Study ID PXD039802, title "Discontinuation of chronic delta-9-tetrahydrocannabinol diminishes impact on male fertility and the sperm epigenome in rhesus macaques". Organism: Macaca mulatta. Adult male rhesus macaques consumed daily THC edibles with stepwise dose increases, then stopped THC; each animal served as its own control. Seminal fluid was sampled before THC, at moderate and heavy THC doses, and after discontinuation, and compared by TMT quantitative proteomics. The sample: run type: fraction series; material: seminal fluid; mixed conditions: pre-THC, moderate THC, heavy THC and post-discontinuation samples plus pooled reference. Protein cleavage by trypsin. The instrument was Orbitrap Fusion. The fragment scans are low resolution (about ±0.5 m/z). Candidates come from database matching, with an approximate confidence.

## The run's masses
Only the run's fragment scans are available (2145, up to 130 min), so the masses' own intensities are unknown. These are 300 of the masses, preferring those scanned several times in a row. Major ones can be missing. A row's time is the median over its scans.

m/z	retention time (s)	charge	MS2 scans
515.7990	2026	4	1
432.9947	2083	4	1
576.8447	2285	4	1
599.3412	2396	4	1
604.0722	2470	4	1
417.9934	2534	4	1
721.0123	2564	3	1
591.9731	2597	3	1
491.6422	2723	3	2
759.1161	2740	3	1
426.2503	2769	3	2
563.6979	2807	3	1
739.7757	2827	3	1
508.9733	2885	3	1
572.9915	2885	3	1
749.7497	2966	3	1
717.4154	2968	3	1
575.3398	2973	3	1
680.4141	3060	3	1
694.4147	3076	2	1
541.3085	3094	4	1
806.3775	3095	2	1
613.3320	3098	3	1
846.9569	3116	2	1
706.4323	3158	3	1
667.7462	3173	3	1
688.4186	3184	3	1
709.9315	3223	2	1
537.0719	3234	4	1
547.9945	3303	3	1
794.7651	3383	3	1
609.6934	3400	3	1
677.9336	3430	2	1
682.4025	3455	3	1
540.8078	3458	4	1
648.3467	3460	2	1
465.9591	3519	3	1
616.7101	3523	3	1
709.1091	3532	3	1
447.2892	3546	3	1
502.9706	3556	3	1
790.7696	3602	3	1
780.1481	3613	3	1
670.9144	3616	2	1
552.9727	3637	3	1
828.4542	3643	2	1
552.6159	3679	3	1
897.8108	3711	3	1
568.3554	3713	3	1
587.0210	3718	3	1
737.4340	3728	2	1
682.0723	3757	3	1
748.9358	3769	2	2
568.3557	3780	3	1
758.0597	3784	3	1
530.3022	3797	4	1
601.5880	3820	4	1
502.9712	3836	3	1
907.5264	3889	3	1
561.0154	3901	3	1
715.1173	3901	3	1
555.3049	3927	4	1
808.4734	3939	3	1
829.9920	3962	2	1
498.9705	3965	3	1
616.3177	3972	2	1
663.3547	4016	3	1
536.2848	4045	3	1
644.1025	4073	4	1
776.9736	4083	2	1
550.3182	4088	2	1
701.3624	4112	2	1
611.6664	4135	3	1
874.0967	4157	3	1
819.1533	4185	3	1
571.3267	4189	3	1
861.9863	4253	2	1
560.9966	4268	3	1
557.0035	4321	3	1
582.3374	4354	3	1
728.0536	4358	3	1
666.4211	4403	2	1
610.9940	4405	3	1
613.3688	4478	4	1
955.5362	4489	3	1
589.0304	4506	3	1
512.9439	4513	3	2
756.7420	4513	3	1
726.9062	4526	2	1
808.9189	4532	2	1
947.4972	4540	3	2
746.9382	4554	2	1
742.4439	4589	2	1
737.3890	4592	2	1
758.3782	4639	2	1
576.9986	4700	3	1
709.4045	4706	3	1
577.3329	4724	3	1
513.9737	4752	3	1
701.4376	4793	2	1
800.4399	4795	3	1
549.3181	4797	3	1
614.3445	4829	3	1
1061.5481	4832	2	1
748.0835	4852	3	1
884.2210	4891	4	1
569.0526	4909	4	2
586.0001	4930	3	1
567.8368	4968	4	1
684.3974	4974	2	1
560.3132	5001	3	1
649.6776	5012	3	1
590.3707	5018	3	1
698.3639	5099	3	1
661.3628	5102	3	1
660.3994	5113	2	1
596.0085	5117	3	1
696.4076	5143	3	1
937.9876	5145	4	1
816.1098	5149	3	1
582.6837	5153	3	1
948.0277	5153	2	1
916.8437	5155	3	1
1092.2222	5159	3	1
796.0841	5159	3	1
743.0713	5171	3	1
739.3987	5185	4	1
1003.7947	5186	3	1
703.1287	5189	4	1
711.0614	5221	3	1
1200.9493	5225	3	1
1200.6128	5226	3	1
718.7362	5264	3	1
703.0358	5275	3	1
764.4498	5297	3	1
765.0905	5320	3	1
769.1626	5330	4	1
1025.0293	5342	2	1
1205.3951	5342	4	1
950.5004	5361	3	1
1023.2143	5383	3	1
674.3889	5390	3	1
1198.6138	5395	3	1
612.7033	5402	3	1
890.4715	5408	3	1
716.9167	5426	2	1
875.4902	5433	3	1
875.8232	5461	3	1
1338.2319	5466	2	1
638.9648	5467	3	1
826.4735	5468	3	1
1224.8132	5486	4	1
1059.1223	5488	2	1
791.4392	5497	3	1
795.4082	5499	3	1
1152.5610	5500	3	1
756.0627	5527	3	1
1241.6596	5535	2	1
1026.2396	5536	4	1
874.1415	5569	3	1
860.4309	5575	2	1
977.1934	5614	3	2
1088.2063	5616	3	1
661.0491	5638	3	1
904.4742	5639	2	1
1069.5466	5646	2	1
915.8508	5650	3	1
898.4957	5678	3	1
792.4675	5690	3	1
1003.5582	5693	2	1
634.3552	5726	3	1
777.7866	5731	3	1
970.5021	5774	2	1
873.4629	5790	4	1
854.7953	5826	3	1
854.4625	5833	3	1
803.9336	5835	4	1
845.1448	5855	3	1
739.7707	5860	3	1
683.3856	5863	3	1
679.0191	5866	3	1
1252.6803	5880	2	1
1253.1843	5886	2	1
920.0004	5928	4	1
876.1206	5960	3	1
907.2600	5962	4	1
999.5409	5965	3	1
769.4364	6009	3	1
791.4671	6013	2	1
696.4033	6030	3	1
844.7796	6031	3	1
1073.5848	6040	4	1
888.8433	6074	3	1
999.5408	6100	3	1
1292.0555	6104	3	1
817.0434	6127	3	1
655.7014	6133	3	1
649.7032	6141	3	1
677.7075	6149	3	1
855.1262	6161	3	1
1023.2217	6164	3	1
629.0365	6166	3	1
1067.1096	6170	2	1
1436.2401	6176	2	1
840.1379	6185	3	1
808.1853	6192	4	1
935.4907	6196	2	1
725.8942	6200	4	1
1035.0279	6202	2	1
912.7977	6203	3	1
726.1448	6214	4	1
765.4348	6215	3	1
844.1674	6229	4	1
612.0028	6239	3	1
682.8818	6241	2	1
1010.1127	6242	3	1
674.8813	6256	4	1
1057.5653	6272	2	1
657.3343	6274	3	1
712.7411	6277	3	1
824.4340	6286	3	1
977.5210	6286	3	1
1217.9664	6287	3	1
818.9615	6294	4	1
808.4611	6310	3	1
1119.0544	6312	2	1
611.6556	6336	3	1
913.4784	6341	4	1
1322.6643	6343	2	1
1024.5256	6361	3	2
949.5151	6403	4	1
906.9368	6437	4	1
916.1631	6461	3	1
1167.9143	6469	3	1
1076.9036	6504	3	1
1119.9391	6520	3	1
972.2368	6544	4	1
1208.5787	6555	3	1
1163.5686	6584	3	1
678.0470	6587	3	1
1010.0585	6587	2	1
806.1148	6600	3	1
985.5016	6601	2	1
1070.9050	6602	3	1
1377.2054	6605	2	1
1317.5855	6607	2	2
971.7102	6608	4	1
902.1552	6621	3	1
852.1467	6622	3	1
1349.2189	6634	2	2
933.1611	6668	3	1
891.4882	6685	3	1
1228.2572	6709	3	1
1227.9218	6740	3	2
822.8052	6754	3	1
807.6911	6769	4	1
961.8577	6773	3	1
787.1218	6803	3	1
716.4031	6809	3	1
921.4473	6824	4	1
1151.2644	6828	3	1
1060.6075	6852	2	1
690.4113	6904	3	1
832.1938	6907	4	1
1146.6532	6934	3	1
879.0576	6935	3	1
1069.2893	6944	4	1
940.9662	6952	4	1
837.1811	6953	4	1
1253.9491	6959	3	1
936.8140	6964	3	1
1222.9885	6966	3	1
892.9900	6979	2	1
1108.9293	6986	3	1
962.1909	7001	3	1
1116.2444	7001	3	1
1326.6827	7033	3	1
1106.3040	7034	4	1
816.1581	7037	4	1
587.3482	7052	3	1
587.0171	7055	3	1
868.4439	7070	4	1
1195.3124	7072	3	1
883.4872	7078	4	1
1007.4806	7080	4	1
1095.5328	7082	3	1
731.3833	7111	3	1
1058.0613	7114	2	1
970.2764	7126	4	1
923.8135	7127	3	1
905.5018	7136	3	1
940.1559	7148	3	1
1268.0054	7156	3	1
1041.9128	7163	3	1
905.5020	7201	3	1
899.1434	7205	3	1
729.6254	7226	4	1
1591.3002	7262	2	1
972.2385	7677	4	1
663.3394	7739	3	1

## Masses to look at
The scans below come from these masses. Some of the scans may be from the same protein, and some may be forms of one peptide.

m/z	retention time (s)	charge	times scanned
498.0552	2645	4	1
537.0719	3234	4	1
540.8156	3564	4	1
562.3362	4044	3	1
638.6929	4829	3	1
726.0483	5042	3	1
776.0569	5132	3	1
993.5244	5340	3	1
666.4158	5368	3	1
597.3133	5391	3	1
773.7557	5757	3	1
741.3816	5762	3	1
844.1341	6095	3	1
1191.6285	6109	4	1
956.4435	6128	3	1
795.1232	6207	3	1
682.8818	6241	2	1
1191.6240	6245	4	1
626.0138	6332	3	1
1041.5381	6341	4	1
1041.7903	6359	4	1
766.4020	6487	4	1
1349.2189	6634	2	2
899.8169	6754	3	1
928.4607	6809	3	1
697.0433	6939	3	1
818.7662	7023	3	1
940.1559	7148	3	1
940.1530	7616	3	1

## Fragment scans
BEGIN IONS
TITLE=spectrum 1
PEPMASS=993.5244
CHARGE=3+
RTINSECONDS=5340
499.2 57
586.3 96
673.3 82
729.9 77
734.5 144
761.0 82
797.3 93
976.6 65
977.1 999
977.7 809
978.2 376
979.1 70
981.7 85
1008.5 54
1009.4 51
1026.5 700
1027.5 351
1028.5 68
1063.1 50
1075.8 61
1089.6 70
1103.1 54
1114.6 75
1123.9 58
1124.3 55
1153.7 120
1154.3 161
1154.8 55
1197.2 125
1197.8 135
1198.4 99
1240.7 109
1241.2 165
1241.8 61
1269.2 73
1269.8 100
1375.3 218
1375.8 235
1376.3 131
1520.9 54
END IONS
Explained peaks: 499.2 [y5], 586.3 [y6], 673.3 [y7], 1026.5 [y10], 729.9 [y11 2+], 734.5 [b4], 1114.6 [b8], 1520.9 [b11], 761.0 [b11 2+], 977.1 [b12 2+], 1089.6 [b14 2+], 1153.7 [b15 2+], 1197.2 [b16 2+], 1240.7 [b17 2+], 1269.2 [b18 2+], 1375.3 [b20 2+], 1008.5 [y10-H2O], 1027.5 [y10 iso1]
Top hit: [+304.2071]-C[+57.0215]GLVPVLAENYK[+304.2071]PQQSSGPDPN
Match probability: 90%

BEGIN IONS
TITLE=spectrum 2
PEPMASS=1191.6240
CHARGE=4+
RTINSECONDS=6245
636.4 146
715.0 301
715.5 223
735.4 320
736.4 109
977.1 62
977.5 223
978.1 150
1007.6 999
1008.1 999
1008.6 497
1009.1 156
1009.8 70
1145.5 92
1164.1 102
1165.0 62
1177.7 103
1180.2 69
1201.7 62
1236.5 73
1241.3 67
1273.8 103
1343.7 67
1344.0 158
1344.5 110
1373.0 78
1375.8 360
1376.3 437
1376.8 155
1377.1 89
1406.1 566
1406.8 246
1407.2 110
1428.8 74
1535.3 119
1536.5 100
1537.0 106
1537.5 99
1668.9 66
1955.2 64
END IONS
Explained peaks: -
Top hit: no confident match

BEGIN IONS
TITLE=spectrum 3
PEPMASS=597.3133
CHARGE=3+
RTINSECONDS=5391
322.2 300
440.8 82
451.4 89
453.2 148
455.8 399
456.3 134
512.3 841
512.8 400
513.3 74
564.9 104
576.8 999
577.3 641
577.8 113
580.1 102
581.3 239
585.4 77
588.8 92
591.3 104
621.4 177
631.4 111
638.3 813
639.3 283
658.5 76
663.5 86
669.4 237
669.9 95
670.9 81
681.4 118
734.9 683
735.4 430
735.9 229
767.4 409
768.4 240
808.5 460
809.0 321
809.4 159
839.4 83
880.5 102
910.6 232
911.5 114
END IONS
Explained peaks: 322.2 [y2], 453.2 [y3], 581.3 [y4], 638.3 [y5], 767.4 [y6], 880.5 [y7], 440.8 [y7 2+], 681.4 [b4], 839.4 [b6], 910.6 [b7], 455.8 [b7 2+], 512.3 [b8 2+], 576.8 [b9 2+], 669.4 [b11 2+], 734.9 [b12 2+], 808.5 [b13 2+], 621.4 [y5-NH3], 639.3 [y5 iso1], 768.4 [y6 iso1], 911.5 [b7 iso1]
Top hit: [+304.2071]-AFSATGALEGQMFR
Match probability: 99%

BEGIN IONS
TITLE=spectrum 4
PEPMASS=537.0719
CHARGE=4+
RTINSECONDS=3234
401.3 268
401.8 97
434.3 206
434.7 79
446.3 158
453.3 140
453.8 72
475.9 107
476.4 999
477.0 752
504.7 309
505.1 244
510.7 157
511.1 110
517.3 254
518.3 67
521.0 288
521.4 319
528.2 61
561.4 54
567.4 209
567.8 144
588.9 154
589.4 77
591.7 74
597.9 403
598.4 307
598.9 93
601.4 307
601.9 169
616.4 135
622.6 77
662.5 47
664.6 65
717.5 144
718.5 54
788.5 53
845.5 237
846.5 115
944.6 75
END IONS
Explained peaks: 446.3 [y4], 517.3 [y5], 616.4 [y6], 717.5 [y7], 788.5 [y8], 845.5 [y9], 944.6 [y10], 597.9 [y12 2+], 476.4 [b3 2+], 601.4 [b5 2+], 567.4 [b11 3+], 588.9 [y12-H2O 2+], 518.3 [y5 iso1], 718.5 [y7 iso1], 846.5 [y9 iso1]
Top hit: [+304.2071]-VK[+304.2071]DLHVGATVAPSSR
Match probability: 99%

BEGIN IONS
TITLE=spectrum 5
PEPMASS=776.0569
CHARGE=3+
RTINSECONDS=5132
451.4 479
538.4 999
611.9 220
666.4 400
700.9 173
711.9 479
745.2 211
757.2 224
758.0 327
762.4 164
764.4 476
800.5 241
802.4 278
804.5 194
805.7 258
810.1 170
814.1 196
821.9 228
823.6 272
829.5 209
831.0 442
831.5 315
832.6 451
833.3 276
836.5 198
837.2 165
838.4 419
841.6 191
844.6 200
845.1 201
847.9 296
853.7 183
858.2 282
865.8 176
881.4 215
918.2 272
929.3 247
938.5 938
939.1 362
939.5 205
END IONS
Explained peaks: 451.4 [y1], 538.4 [y2], 666.4 [y3], 745.2 [y10 2+], 838.4 [b5], 700.9 [b10 2+], 831.0 [b12 2+], 938.5 [b14 2+]
Top hit: [+304.2071]-NGSDC[+57.0215]PGTFC[+57.0215]LFQSK[+304.2071]
Match probability: 90%

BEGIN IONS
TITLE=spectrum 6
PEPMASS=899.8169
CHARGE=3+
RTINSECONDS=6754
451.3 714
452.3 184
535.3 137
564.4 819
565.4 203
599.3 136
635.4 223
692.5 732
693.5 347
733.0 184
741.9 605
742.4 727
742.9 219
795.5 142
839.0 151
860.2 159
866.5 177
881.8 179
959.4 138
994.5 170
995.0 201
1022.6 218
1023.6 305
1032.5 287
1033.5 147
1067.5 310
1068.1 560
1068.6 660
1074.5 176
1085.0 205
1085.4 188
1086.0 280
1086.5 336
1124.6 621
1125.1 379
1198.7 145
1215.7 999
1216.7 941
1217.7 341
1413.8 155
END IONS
Explained peaks: 451.3 [y1], 564.4 [y2], 635.4 [y3], 692.5 [y4], 1022.6 [y8], 741.9 [y12 2+], 795.5 [b4], 866.5 [b5], 1068.6 [b7], 1215.7 [b8], 1413.8 [b10], 1067.5 [b18 2+], 733.0 [y12-H2O 2+], 994.5 [b16-H2O 2+], 452.3 [y1 iso1], 565.4 [y2 iso1], 1216.7 [b8 iso1]
Top hit: [+304.2071]-TLYLADSFPTN[+0.9840]FGDSAGALK[+304.2071]
Match probability: 90%

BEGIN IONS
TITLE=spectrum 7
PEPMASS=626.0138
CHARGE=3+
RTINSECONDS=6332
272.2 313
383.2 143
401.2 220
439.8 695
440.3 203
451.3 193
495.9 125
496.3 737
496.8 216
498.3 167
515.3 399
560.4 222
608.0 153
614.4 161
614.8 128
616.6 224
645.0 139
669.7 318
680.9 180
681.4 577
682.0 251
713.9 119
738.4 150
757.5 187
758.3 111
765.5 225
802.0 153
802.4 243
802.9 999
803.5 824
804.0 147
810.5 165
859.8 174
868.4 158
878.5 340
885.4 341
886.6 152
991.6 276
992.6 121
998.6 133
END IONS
Explained peaks: 272.2 [y2], 401.2 [y3], 515.3 [y4], 757.5 [y6], 885.4 [y7], 998.6 [y8], 765.5 [b4], 878.5 [b5], 439.8 [b5 2+], 991.6 [b6], 496.3 [b6 2+], 560.4 [b7 2+], 681.4 [b9 2+], 738.4 [b10 2+], 802.9 [b11 2+], 498.3 [y4-NH3], 383.2 [y3-H2O or b4 2+], 758.3 [y6 iso1], 886.6 [y7 iso1], 992.6 [b6 iso1]
Top hit: [+304.2071]-GFQQLLQELNQ[+0.9840]PR
Match probability: 95%

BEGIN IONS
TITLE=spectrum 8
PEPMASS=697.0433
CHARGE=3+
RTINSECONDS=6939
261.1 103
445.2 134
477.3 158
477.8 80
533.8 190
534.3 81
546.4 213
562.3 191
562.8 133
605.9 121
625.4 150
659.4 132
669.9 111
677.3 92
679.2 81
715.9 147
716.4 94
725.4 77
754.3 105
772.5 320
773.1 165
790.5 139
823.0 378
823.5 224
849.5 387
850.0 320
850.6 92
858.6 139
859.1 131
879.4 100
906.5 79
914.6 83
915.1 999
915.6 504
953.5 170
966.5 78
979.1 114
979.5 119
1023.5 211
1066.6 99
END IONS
Explained peaks: 261.1 [y2], 445.2 [y4], 546.4 [y5], 659.4 [y6], 879.4 [y8], 966.5 [y9], 1023.5 [y10], 677.3 [b4], 790.5 [b5], 953.5 [b6], 477.3 [b6 2+], 1066.6 [b7], 533.8 [b7 2+], 562.3 [b8 2+], 605.9 [b9 2+], 715.9 [b11 2+], 823.0 [b13 2+], 858.6 [b14 2+], 915.1 [b15 2+], 979.5 [b16 2+], 625.4 [b10-H2O 2+], 849.5 [b14-H2O 2+], 772.5 [b12 2+ or b5-H2O]
Top hit: [+304.2071]-IDSGLYLGSGYLTAIQN
Match probability: 99%

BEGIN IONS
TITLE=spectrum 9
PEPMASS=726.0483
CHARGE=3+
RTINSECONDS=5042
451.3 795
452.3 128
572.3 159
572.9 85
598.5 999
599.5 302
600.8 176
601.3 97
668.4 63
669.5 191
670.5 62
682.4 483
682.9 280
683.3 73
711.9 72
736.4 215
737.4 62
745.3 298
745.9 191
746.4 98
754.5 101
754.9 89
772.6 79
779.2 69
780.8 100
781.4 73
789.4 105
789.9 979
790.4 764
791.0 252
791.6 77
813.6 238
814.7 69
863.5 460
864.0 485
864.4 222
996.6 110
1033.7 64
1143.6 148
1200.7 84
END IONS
Explained peaks: 598.5 [y2], 669.5 [y3], 813.6 [y5], 1033.7 [y7], 736.4 [b4], 996.6 [b6], 1143.6 [b7], 572.3 [b7 2+], 1200.7 [b8], 600.8 [b8 2+], 682.4 [b9 2+], 754.5 [b11 2+], 789.9 [b12 2+], 863.5 [b13 2+], 711.9 [y10-H2O 2+], 745.3 [b11-H2O 2+], 780.8 [b12-H2O 2+], 451.3 [y1 or a2], 599.5 [y2 iso1], 670.5 [y3 iso1], 737.4 [b4 iso1], 814.7 [y5 iso1]
Top hit: [+304.2071]-SSQEPYFGYSGAFK[+304.2071]
Match probability: 99%

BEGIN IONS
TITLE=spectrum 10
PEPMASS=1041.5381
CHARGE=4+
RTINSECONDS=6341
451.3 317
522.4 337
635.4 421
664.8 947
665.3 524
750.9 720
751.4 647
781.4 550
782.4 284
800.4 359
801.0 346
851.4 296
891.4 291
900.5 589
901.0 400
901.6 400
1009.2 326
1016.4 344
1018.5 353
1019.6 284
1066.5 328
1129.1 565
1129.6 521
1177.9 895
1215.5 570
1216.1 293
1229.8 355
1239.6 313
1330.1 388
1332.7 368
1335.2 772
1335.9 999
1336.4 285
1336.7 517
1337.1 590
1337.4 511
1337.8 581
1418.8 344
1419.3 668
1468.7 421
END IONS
Explained peaks: 451.3 [y1], 522.4 [y2], 635.4 [y3], 900.5 [y5], 1229.8 [y8], 781.4 [b4], 664.8 [b6 2+], 750.9 [b8 2+], 800.4 [b9 2+], 851.4 [b10 2+], 1129.6 [b16 2+], 891.4 [b11-H2O 2+], 782.4 [b4 iso1]
Top hit: [+304.2071]-MMVDK[+304.2071]DGDVTVTNDGATILSMMDVDHQIAK[+304.2071]
Match probability: 90%

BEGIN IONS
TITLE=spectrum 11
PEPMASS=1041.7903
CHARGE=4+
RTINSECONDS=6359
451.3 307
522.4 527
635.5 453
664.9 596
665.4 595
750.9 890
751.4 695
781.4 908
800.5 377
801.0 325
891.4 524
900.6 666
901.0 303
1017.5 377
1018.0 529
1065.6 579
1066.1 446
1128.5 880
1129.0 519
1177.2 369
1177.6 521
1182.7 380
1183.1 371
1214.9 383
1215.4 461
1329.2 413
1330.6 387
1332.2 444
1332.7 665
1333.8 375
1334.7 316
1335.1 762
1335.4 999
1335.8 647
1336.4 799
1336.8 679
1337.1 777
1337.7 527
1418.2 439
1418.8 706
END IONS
Explained peaks: 451.3 [y1], 522.4 [y2], 635.5 [y3], 900.6 [y5], 1018.0 [y16 2+], 1182.7 [y19 2+], 1332.2 [y22 2+], 1418.2 [y24 2+], 781.4 [b4], 664.9 [b6 2+], 750.9 [b8 2+], 800.5 [b9 2+], 1065.6 [b14 2+], 1337.1 [b20 2+], 1177.2 [b27 3+], 1214.9 [b28 3+]
Top hit: [+304.2071]-MMVDK[+304.2071]DGDVTVTNDGATILSMMDVDHQIAK[+304.2071] with an M+1 precursor
Match probability: 45%
Other contenders: [+304.2071]-MMVDK[+304.2071]DGDVTVTN[+0.9840]DGATILSMMDVDHQIAK[+304.2071] [10%]; anything else [45%]
A deamidated peptide is hard to tell from a heavier isotope of the unmodified one.

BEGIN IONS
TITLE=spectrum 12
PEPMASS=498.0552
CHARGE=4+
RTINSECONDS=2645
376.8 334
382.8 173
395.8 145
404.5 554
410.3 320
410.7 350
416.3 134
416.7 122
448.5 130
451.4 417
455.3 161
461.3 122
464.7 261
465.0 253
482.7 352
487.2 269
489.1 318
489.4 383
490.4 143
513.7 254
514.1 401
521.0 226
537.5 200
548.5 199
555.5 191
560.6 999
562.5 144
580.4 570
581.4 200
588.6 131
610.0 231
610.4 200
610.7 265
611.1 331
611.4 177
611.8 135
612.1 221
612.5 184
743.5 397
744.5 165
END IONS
Explained peaks: 451.4 [y1], 580.4 [y2], 743.5 [y3], 555.5 [b2], 612.5 [b3], 514.1 [b8 3+ or b4-H2O 2+], 581.4 [y2 iso1], 744.5 [y3 iso1]
Top hit: [+304.2071]-LHGK[+304.2071]TTYEK[+304.2071]
Match probability: 98%

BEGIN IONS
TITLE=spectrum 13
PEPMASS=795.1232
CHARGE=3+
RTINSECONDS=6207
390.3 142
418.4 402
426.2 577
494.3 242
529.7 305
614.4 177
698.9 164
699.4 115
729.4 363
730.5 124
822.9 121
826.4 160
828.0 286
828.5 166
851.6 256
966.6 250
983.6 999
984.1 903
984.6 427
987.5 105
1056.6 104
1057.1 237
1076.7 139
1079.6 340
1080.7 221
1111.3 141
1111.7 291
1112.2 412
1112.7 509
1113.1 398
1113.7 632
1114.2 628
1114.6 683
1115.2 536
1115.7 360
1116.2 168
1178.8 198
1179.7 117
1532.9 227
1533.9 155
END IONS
Explained peaks: 851.6 [y4], 426.2 [y4 2+], 966.6 [y5], 1079.6 [y6], 1178.8 [y7], 698.9 [y9 2+], 828.0 [y11 2+], 983.6 [y14 2+], 418.4 [b1], 614.4 [b3], 729.4 [b4], 987.5 [b6], 494.3 [b6 2+], 529.7 [b7 2+], 1532.9 [b11], 1057.1 [b13 2+], 390.3 [a1], 730.5 [b4 iso1], 1080.7 [y6 iso1], 1179.7 [y7 iso1], 1533.9 [b11 iso1]
Top hit: [+304.2071]-LPVDEEAFVIDFK[+304.2071]PR
Match probability: 99%

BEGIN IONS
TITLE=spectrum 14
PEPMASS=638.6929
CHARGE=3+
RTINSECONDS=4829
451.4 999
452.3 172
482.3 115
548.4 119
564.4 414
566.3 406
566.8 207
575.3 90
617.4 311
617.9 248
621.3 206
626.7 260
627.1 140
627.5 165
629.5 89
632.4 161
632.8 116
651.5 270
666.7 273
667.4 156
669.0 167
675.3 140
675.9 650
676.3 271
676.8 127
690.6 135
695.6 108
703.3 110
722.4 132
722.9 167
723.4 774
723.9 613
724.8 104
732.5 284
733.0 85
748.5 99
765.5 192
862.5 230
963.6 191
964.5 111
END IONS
Explained peaks: 451.4 [y1], 564.4 [y2], 651.5 [y3], 765.5 [y4], 621.3 [b3], 862.5 [b6], 963.6 [b7], 482.3 [b7 2+], 575.3 [b8 2+], 632.4 [b9 2+], 675.9 [b10 2+], 566.3 [b8-H2O 2+], 723.4 [b11-H2O 2+], 732.5 [b11 2+ or b5-NH3], 748.5 [y11 2+ or y4-NH3], 452.3 [y1 iso1], 964.5 [b7 iso1]
Top hit: [+304.2071]-NSDAGLTWNSLK[+304.2071]
Match probability: 99%

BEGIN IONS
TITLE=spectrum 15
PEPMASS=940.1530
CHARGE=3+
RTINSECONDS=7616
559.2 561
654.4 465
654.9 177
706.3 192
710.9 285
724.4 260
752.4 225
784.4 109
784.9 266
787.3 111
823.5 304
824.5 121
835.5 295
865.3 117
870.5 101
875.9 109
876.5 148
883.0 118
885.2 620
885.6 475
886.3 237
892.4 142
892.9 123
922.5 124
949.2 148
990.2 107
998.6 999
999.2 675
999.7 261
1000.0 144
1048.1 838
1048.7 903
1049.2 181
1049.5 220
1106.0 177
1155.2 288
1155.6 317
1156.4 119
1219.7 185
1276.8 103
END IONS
Explained peaks: 724.4 [y6], 823.5 [y7], 922.5 [y8], 752.4 [b4], 865.3 [b5], 654.4 [b10 2+], 710.9 [b11 2+], 784.4 [b12 2+], 892.4 [b14 2+], 949.2 [b15 2+], 998.6 [b16 2+], 1048.1 [b17 2+], 1106.0 [b18 2+], 1155.6 [b19 2+], 1276.8 [b21 2+], 706.3 [y6-H2O], 824.5 [y7 iso1]
Top hit: [+304.2071]-DGFQLSLGNALFTDLVVDVQDTF
Match probability: 60%
Other contenders: anything else [40%]

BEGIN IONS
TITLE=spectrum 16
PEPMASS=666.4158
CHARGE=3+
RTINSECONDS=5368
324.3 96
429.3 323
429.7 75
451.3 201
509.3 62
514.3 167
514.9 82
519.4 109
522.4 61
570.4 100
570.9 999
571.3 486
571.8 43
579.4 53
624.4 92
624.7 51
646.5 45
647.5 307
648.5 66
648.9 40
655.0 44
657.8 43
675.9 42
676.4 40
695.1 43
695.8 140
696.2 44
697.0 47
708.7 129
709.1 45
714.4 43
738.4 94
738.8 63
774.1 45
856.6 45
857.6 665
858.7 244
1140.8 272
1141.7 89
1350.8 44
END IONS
Explained peaks: 451.3 [y1], 647.5 [y3], 324.3 [y3 2+], 857.6 [y5], 429.3 [y5 2+], 519.4 [b2], 514.3 [b7 2+], 1140.8 [b8], 570.9 [b8 2+], 1350.8 [b10], 675.9 [b10 2+], 774.1 [b12 2+], 648.5 [y3 iso1], 858.7 [y5 iso1], 1141.7 [b8 iso1]
Top hit: [+304.2071]-TIPPEANIPIPVK[+304.2071]
Match probability: 90%

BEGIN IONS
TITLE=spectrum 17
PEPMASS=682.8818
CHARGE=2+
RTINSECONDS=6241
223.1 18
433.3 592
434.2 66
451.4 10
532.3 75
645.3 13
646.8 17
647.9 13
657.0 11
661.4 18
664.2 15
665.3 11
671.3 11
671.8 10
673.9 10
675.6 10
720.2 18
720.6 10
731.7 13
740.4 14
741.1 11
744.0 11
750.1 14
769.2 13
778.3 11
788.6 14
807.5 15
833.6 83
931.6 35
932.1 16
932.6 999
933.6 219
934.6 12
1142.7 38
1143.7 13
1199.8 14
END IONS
Explained peaks: 223.1 [y2], 433.3 [y4], 532.3 [y5], 833.6 [b5], 932.6 [b6], 1142.7 [b8], 1199.8 [b9], 434.2 [y4 iso1], 933.6 [b6 iso1], 1143.7 [b8 iso1]
Top hit: [+304.2071]-TAGWIVPIGM[+15.9949]
Match probability: 99%

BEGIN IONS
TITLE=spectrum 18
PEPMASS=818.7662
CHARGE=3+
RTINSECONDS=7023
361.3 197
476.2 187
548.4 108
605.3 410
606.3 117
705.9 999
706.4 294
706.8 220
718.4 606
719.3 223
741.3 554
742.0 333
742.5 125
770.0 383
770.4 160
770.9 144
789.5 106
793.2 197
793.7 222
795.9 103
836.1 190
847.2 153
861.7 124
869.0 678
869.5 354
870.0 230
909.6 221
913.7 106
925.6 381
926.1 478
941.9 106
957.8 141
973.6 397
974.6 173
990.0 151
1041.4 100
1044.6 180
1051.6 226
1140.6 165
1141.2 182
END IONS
Explained peaks: 361.3 [y2], 476.2 [y3], 605.3 [y4], 718.4 [y5], 973.6 [y8], 1044.6 [y9], 909.6 [b6], 1051.6 [b8], 705.9 [b11 2+], 741.3 [b12 2+], 770.0 [b13 2+], 869.0 [b15 2+], 925.6 [b16 2+], 990.0 [b17 2+], 1140.6 [b19 2+], 606.3 [y4 iso1], 719.3 [y5 iso1], 974.6 [y8 iso1]
Top hit: [+304.2071]-ALASYVAAC[+57.0215]QAAGVVIEDWR
Match probability: 90%

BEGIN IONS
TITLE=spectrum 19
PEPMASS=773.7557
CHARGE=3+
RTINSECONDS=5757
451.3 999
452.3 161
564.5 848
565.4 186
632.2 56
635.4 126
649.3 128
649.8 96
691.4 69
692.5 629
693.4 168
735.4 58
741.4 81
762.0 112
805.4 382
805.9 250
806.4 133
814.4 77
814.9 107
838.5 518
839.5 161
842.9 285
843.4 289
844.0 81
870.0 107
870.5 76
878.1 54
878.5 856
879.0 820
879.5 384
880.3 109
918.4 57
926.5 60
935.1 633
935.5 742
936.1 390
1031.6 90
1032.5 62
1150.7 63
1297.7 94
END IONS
Compared with scan 6, the neutral mass is about 378.18 Da lighter. The peaks in common include that scan's y1, y2, y3, y4 and y12 2+. Shifted by that mass, divided by the ion's charge: that scan's b18 2+ to 878.5 (b15 2+ here).
Explained peaks: 451.3 [y1], 564.5 [y2], 635.4 [y3], 692.5 [y4], 741.4 [y12 2+], 691.4 [b4], 838.5 [b5], 935.5 [b6], 1150.7 [b8], 1297.7 [b9], 649.3 [b9 2+], 735.4 [b11 2+], 814.4 [b13 2+], 842.9 [b14 2+], 878.5 [b15 2+], 935.1 [b16 2+], 805.4 [b13-H2O 2+], 452.3 [y1 iso1], 565.4 [y2 iso1], 693.4 [y4 iso1], 839.5 [b5 iso1]
Top hit: [+304.2071]-LADSFPTNFGDSAGALK[+304.2071]
Match probability: 99%

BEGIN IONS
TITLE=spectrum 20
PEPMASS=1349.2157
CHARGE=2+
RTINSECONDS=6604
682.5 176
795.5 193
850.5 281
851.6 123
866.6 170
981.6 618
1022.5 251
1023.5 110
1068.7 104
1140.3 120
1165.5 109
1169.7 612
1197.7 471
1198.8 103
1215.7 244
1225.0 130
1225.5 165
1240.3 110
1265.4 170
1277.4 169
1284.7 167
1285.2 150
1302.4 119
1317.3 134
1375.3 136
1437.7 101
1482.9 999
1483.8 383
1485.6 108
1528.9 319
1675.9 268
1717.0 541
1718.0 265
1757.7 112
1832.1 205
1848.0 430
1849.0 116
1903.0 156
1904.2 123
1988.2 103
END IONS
The same neutral mass as scan 6, in a different charge state, but 2 min earlier. Shared peaks include that scan's b4, b5, b7, b8 and y8.
Explained peaks: 850.5 [y6], 1022.5 [y8], 1169.7 [y9], 1284.7 [y10], 1482.9 [y12], 1717.0 [y14], 1832.1 [y15], 1903.0 [y16], 682.5 [b3], 795.5 [b4], 866.6 [b5], 981.6 [b6], 1068.7 [b7], 1215.7 [b8], 1528.9 [b11], 1675.9 [b12], 1848.0 [b14], 1197.7 [b8-H2O], 851.6 [y6 iso1], 1023.5 [y8 iso1], 1198.8 [b8-H2O iso1], 1483.8 [y12 iso1], 1718.0 [y14 iso1], 1849.0 [b14 iso1], 1904.2 [y16 iso1]
Top hit: [+304.2071]-TLYLADSFPTN[+0.9840]FGDSAGALK[+304.2071]
Match probability: 99%

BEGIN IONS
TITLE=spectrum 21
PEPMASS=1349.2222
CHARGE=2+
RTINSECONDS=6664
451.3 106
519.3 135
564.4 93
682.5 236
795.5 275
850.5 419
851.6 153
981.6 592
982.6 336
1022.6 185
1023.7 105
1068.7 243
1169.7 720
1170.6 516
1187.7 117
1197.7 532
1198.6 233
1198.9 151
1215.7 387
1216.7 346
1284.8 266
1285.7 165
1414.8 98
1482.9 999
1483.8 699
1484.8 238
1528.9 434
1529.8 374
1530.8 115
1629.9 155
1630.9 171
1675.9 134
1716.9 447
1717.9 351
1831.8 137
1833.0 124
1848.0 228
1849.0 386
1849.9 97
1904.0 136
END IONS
Same neutral mass as scan 6, at another charge. The peaks in common include scan 6's b4, b7, b8, y1, y2 and y8.
Explained peaks: 451.3 [y1], 564.4 [y2], 850.5 [y6], 1022.6 [y8], 1169.7 [y9], 1284.8 [y10], 1482.9 [y12], 1629.9 [y13], 1716.9 [y14], 1831.8 [y15], 519.3 [b2], 682.5 [b3], 795.5 [b4], 981.6 [b6], 1068.7 [b7], 1215.7 [b8], 1528.9 [b11], 1675.9 [b12], 1848.0 [b14], 1197.7 [b8-H2O], 1187.7 [a8], 851.6 [y6 iso1], 982.6 [b6 iso1], 1023.7 [y8 iso1], 1170.6 [y9 iso1], 1198.6 [b8-H2O iso1], 1216.7 [b8 iso1], 1285.7 [y10 iso1], 1483.8 [y12 iso1], 1529.8 [b11 iso1], 1630.9 [y13 iso1], 1717.9 [y14 iso1], 1833.0 [y15 iso1]
Top hit: [+304.2071]-TLYLADSFPTN[+0.9840]FGDSAGALK[+304.2071]
Match probability: 98%

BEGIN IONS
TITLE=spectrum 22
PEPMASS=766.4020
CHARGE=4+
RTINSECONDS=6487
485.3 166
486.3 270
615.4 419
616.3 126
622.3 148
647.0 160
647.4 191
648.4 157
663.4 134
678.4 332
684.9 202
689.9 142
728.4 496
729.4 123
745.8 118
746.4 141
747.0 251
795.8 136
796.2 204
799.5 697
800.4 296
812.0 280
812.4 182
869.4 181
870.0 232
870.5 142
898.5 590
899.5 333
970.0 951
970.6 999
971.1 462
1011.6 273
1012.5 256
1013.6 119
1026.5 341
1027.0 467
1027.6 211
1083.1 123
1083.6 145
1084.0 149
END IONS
Explained peaks: 486.3 [y4], 615.4 [y5], 728.4 [y6], 799.5 [y7], 898.5 [y8], 1011.6 [y9], 663.4 [y13 2+], 678.4 [b3], 485.3 [b6 2+], 812.0 [b11 2+], 869.4 [b12 2+], 970.0 [b15 2+], 1026.5 [b16 2+], 1083.1 [b17 2+], 616.3 [y5 iso1], 729.4 [y6 iso1], 800.4 [y7 iso1], 899.5 [y8 iso1]
Top hit: [+304.2071]-MLEGPHYYTILDSGGIIVAIEHSSR
Match probability: 90%

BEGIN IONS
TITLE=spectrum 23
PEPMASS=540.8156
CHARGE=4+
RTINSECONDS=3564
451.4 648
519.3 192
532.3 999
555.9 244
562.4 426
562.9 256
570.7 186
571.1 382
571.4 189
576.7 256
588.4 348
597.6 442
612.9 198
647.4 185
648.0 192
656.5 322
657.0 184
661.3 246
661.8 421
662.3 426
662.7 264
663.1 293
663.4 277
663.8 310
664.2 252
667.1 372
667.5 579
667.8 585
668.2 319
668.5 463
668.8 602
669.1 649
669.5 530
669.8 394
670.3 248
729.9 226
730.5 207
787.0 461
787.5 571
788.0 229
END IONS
Explained peaks: 451.4 [y1], 588.4 [y2], 519.3 [y6 2+], 562.4 [b4 2+], 612.9 [b5 2+], 656.5 [b6 2+], 729.9 [b7 2+], 787.0 [b8 2+], 571.4 [y2-NH3]
Top hit: [+304.2071]-AK[+304.2071]WETSFNHK[+304.2071]
Match probability: 99%

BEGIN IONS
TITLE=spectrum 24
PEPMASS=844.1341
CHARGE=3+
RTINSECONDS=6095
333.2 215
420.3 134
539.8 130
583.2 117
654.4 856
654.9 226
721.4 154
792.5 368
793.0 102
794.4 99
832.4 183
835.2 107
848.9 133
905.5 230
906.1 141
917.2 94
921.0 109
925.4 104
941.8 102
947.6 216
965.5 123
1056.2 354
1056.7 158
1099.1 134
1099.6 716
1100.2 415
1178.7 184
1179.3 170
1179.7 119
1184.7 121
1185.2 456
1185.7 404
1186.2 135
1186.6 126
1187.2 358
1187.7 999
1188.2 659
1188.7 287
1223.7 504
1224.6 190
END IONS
Explained peaks: 333.2 [y3], 721.4 [y6], 947.6 [y8], 1223.7 [y10], 1056.2 [y15 2+], 420.3 [b1], 539.8 [b4 2+], 654.4 [b6 2+], 792.5 [b8 2+], 848.9 [b9 2+], 905.5 [b10 2+], 1099.6 [b13 2+], 1178.7 [b15 2+], 1224.6 [y10 iso1]
Top hit: [+304.2071]-DLK[+304.2071]LNDFELLC[+57.0215]LDGTR
Match probability: 99%

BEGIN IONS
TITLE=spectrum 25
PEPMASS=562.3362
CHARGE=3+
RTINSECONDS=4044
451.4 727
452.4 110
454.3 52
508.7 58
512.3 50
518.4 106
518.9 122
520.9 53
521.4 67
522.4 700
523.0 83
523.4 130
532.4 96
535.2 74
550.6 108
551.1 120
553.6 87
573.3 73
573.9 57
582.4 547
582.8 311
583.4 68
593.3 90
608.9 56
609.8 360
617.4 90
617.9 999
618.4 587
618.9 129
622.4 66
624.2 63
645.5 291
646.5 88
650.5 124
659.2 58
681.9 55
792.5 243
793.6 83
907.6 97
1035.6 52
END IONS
Explained peaks: 451.4 [y1], 522.4 [y2], 650.5 [y3], 520.9 [y6 2+], 532.4 [b2], 645.5 [b3], 792.5 [b4], 907.6 [b5], 454.3 [b5 2+], 1035.6 [b6], 518.4 [b6 2+], 582.4 [b7 2+], 617.9 [b8 2+], 573.3 [b7-H2O 2+], 608.9 [b8-H2O 2+], 452.4 [y1 iso1], 646.5 [b3 iso1], 793.6 [b4 iso1]
Top hit: [+304.2071]-QVLFDQQAK[+304.2071]
Match probability: 99%

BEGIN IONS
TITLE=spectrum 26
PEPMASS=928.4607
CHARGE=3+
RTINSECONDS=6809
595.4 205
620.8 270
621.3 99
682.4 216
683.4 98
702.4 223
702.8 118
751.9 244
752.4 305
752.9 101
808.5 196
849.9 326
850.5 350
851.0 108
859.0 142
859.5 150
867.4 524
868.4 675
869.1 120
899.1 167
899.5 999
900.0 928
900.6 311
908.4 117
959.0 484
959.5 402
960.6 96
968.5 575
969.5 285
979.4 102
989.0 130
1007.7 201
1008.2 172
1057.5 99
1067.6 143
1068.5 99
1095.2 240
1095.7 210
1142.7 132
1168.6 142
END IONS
Explained peaks: 595.4 [y4], 682.4 [y5], 867.4 [y7], 968.5 [y8], 1067.6 [y9], 1168.6 [y10], 850.5 [b5], 979.4 [b6], 751.9 [b10 2+], 808.5 [b11 2+], 859.0 [b12 2+], 959.0 [b14 2+], 1095.2 [b17 2+], 1008.2 [y17-H2O 2+], 849.9 [b12-H2O 2+], 899.5 [b13-H2O 2+], 1142.7 [b18-H2O 2+], 683.4 [y5 iso1], 969.5 [y8 iso1], 1068.5 [y9 iso1]
Top hit: [+304.2071]-QSC[+57.0215]AVENFYVLTVTGQSLYHY
Match probability: 90%

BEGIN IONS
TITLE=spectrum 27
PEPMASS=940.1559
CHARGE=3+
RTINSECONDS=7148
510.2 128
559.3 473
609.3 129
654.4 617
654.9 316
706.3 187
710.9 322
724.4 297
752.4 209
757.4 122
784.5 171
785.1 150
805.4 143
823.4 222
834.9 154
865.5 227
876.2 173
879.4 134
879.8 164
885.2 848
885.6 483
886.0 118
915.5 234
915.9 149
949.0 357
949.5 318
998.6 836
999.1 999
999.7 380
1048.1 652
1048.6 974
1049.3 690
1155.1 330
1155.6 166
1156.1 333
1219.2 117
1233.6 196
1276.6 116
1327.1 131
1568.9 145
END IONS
Explained peaks: 510.2 [y4], 609.3 [y5], 724.4 [y6], 823.4 [y7], 752.4 [b4], 865.5 [b5], 710.9 [b11 2+], 784.5 [b12 2+], 834.9 [b13 2+], 949.0 [b15 2+], 998.6 [b16 2+], 1048.1 [b17 2+], 1155.1 [b19 2+], 1219.2 [b20 2+], 1276.6 [b21 2+], 1327.1 [b22 2+], 706.3 [y6-H2O], 805.4 [y7-H2O], 1233.6 [y11-H2O]
Top hit: [+304.2071]-DGFQLSLGNALFTDLVVDVQDTF
Match probability: 90%

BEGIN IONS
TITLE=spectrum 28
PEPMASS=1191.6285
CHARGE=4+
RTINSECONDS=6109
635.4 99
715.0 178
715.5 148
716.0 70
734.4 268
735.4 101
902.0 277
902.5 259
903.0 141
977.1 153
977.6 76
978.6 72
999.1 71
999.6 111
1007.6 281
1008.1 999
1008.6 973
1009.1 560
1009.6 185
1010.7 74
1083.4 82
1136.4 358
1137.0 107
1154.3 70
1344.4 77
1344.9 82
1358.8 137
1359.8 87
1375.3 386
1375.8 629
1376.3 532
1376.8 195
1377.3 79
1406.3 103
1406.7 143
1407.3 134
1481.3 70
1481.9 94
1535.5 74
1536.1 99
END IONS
Explained peaks: 715.0 [y13 2+], 902.0 [y16 2+], 1008.1 [y18 2+], 1406.3 [y26 2+], 1136.4 [y28 3+], 1344.4 [y34 3+], 635.4 [b3], 734.4 [b4], 977.1 [b12 2+], 1375.3 [b20 2+], 1481.3 [b22 2+], 735.4 [b4 iso1]
Top hit: [+304.2071]-C[+57.0215]GLVPVLAENYK[+304.2071]PQQSSGPDPN[+0.9840]C[+57.0215]VDRPVEGYLAVAVVR
Match probability: 35%
Other contenders: [+304.2071]-C[+57.0215]GLVPVLAEN[+0.9840]YK[+304.2071]PQQSSGPDPNC[+57.0215]VDRPVEGYLAVAVVR [5%]; anything else [60%]
The peaks do not settle the modification site.

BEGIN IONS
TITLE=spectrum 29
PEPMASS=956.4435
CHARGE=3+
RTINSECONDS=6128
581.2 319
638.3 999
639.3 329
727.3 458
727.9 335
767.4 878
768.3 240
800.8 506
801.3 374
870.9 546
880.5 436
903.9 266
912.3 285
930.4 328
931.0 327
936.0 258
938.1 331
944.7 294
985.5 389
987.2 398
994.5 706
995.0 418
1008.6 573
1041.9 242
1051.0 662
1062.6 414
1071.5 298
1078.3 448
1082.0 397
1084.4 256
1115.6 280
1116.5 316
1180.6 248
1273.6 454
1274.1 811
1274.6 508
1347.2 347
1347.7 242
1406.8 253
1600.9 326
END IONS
Against scan 3, the neutral mass is about 1077.39 Da heavier. The peaks in common include scan 3's y4, y5, y6 and y7. Moved by the same mass, divided by the ion's charge: scan 3's b7 2+ to 994.5 (b16 2+ here), b8 2+ to 1051.0 (b17 2+ here), b9 2+ to 1115.6 (b18 2+ here), b12 2+ to 1273.6 (b21 2+ here), b13 2+ to 1347.2 (b22 2+ here).
Explained peaks: 581.2 [y4], 638.3 [y5], 767.4 [y6], 880.5 [y7], 1008.6 [y9], 1180.6 [y11], 1600.9 [b11], 800.8 [b11 2+], 930.4 [b14 2+], 994.5 [b16 2+], 1051.0 [b17 2+], 1115.6 [b18 2+], 1273.6 [b21 2+], 1347.2 [b22 2+], 870.9 [b13-H2O 2+], 985.5 [b16-H2O 2+], 1041.9 [b17-H2O 2+], 639.3 [y5 iso1], 768.3 [y6 iso1]
Top hit: [+304.2071]-NQGQC[+57.0215]GSC[+57.0215]WAFSATGALEGQMFR
Match probability: 90%

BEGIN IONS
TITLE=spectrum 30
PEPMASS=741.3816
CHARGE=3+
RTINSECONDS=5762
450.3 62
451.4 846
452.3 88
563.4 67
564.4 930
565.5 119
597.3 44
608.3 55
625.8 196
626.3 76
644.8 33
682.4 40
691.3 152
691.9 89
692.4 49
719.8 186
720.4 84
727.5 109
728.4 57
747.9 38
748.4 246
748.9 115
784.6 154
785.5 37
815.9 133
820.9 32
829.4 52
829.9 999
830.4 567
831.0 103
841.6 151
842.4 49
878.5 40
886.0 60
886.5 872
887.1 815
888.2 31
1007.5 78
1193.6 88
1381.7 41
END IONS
Explained peaks: 451.4 [y1], 564.4 [y2], 727.5 [y3], 784.6 [y4], 841.6 [y5], 608.3 [y8 2+], 692.4 [b3], 878.5 [b5], 1007.5 [b6], 1193.6 [b7], 597.3 [b7 2+], 625.8 [b8 2+], 1381.7 [b9], 691.3 [b9 2+], 719.8 [b10 2+], 748.4 [b11 2+], 829.9 [b12 2+], 886.5 [b13 2+], 682.4 [b9-H2O 2+], 820.9 [b12-H2O 2+], 452.3 [y1 iso1], 565.5 [y2 iso1], 785.5 [y4 iso1], 842.4 [y5 iso1]
Top hit: [+304.2071]-NSWGEEWGMGGYIK[+304.2071]
Match probability: 99%

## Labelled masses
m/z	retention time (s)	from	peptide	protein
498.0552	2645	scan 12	[+304.2071]-LHGK[+304.2071]TTYEK[+304.2071]	LTF
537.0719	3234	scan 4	[+304.2071]-VK[+304.2071]DLHVGATVAPSSR	SERPINA5
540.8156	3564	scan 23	[+304.2071]-AK[+304.2071]WETSFNHK[+304.2071]	SERPINA5
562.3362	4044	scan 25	[+304.2071]-QVLFDQQAK[+304.2071]	LTF
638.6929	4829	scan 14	[+304.2071]-NSDAGLTWNSLK[+304.2071]	LTF
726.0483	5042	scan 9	[+304.2071]-SSQEPYFGYSGAFK[+304.2071]	LTF
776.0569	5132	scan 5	[+304.2071]-NGSDC[+57.0215]PGTFC[+57.0215]LFQSK[+304.2071]	LTF
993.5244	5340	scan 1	[+304.2071]-C[+57.0215]GLVPVLAENYK[+304.2071]PQQSSGPDPN	LTF
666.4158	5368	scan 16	[+304.2071]-TIPPEANIPIPVK[+304.2071]	PAM
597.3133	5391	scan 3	[+304.2071]-AFSATGALEGQMFR	CTSL
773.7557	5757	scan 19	[+304.2071]-LADSFPTNFGDSAGALK[+304.2071]	SERPINA5
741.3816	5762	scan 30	[+304.2071]-NSWGEEWGMGGYIK[+304.2071]	CTSL
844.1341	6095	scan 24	[+304.2071]-DLK[+304.2071]LNDFELLC[+57.0215]LDGTR	LTF
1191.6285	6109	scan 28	[+304.2071]-C[+57.0215]GLVPVLAENYK[+304.2071]PQQSSGPDPN[+0.9840]C[+57.0215]VDRPVEGYLAVAVVR (only a guess)	LTF, if the peptide is right
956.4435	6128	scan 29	[+304.2071]-NQGQC[+57.0215]GSC[+57.0215]WAFSATGALEGQMFR	CTSL
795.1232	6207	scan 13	[+304.2071]-LPVDEEAFVIDFK[+304.2071]PR	PAM
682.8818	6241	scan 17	[+304.2071]-TAGWIVPIGM[+15.9949]	LTF
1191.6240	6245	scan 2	unknown	-
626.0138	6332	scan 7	[+304.2071]-GFQQLLQELNQ[+0.9840]PR	SERPINA5
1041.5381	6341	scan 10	[+304.2071]-MMVDK[+304.2071]DGDVTVTNDGATILSMMDVDHQIAK[+304.2071]	CCT5
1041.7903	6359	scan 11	[+304.2071]-MMVDK[+304.2071]DGDVTVTNDGATILSMMDVDHQIAK[+304.2071] with an M+1 precursor (only a guess)	CCT5, if the peptide is right
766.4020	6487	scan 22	[+304.2071]-MLEGPHYYTILDSGGIIVAIEHSSR	-
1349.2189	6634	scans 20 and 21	[+304.2071]-TLYLADSFPTN[+0.9840]FGDSAGALK[+304.2071]	SERPINA5
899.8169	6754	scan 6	[+304.2071]-TLYLADSFPTN[+0.9840]FGDSAGALK[+304.2071]	SERPINA5
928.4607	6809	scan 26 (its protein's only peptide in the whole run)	[+304.2071]-QSC[+57.0215]AVENFYVLTVTGQSLYHY	PATE2 (rests on one peptide)
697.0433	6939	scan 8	[+304.2071]-IDSGLYLGSGYLTAIQN	LTF
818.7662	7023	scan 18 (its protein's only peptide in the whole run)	[+304.2071]-ALASYVAAC[+57.0215]QAAGVVIEDWR	VWFD domain-containing protein (F7GIC0) (rests on one peptide)
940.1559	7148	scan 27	[+304.2071]-DGFQLSLGNALFTDLVVDVQDTF	SERPINA5
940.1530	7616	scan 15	[+304.2071]-DGFQLSLGNALFTDLVVDVQDTF (uncertain)	SERPINA5, if the peptide is right

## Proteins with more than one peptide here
- Scans 1, 5, 8, 9, 12, 14, 17, 24 and 25: 9 peptides of Lactotransferrin (LTF, F7BYZ5). These scans cover residues 141-150, 203-216, 370-386, 461-482, 499-510, 621-636, 667-675, 679-693 and 709-717 of its 747 residues. Scan 28 may belong here too.
- Scans 3, 29 and 30: 3 peptides of Cathepsin L (CTSL, F6VSF4). These scans cover residues 131-153 and 300-313 of its 333 residues.
- Scans 4, 6, 7, 19, 20, 21, 23 and 27: 6 peptides of Serpin family A member 5 (SERPINA5, A0A5F8AF89). These scans cover residues 134-148, 213-248, 254-273 and 310-319 of its 1039 residues. Scan 15 may belong here too.
- Scans 13 and 16: 2 peptides of Peptidyl-glycine alpha-amidating monooxygenase isoform a preproprotein (PAM, I0FS58). These scans cover residues 82-96 and 341-353 of its 976 residues.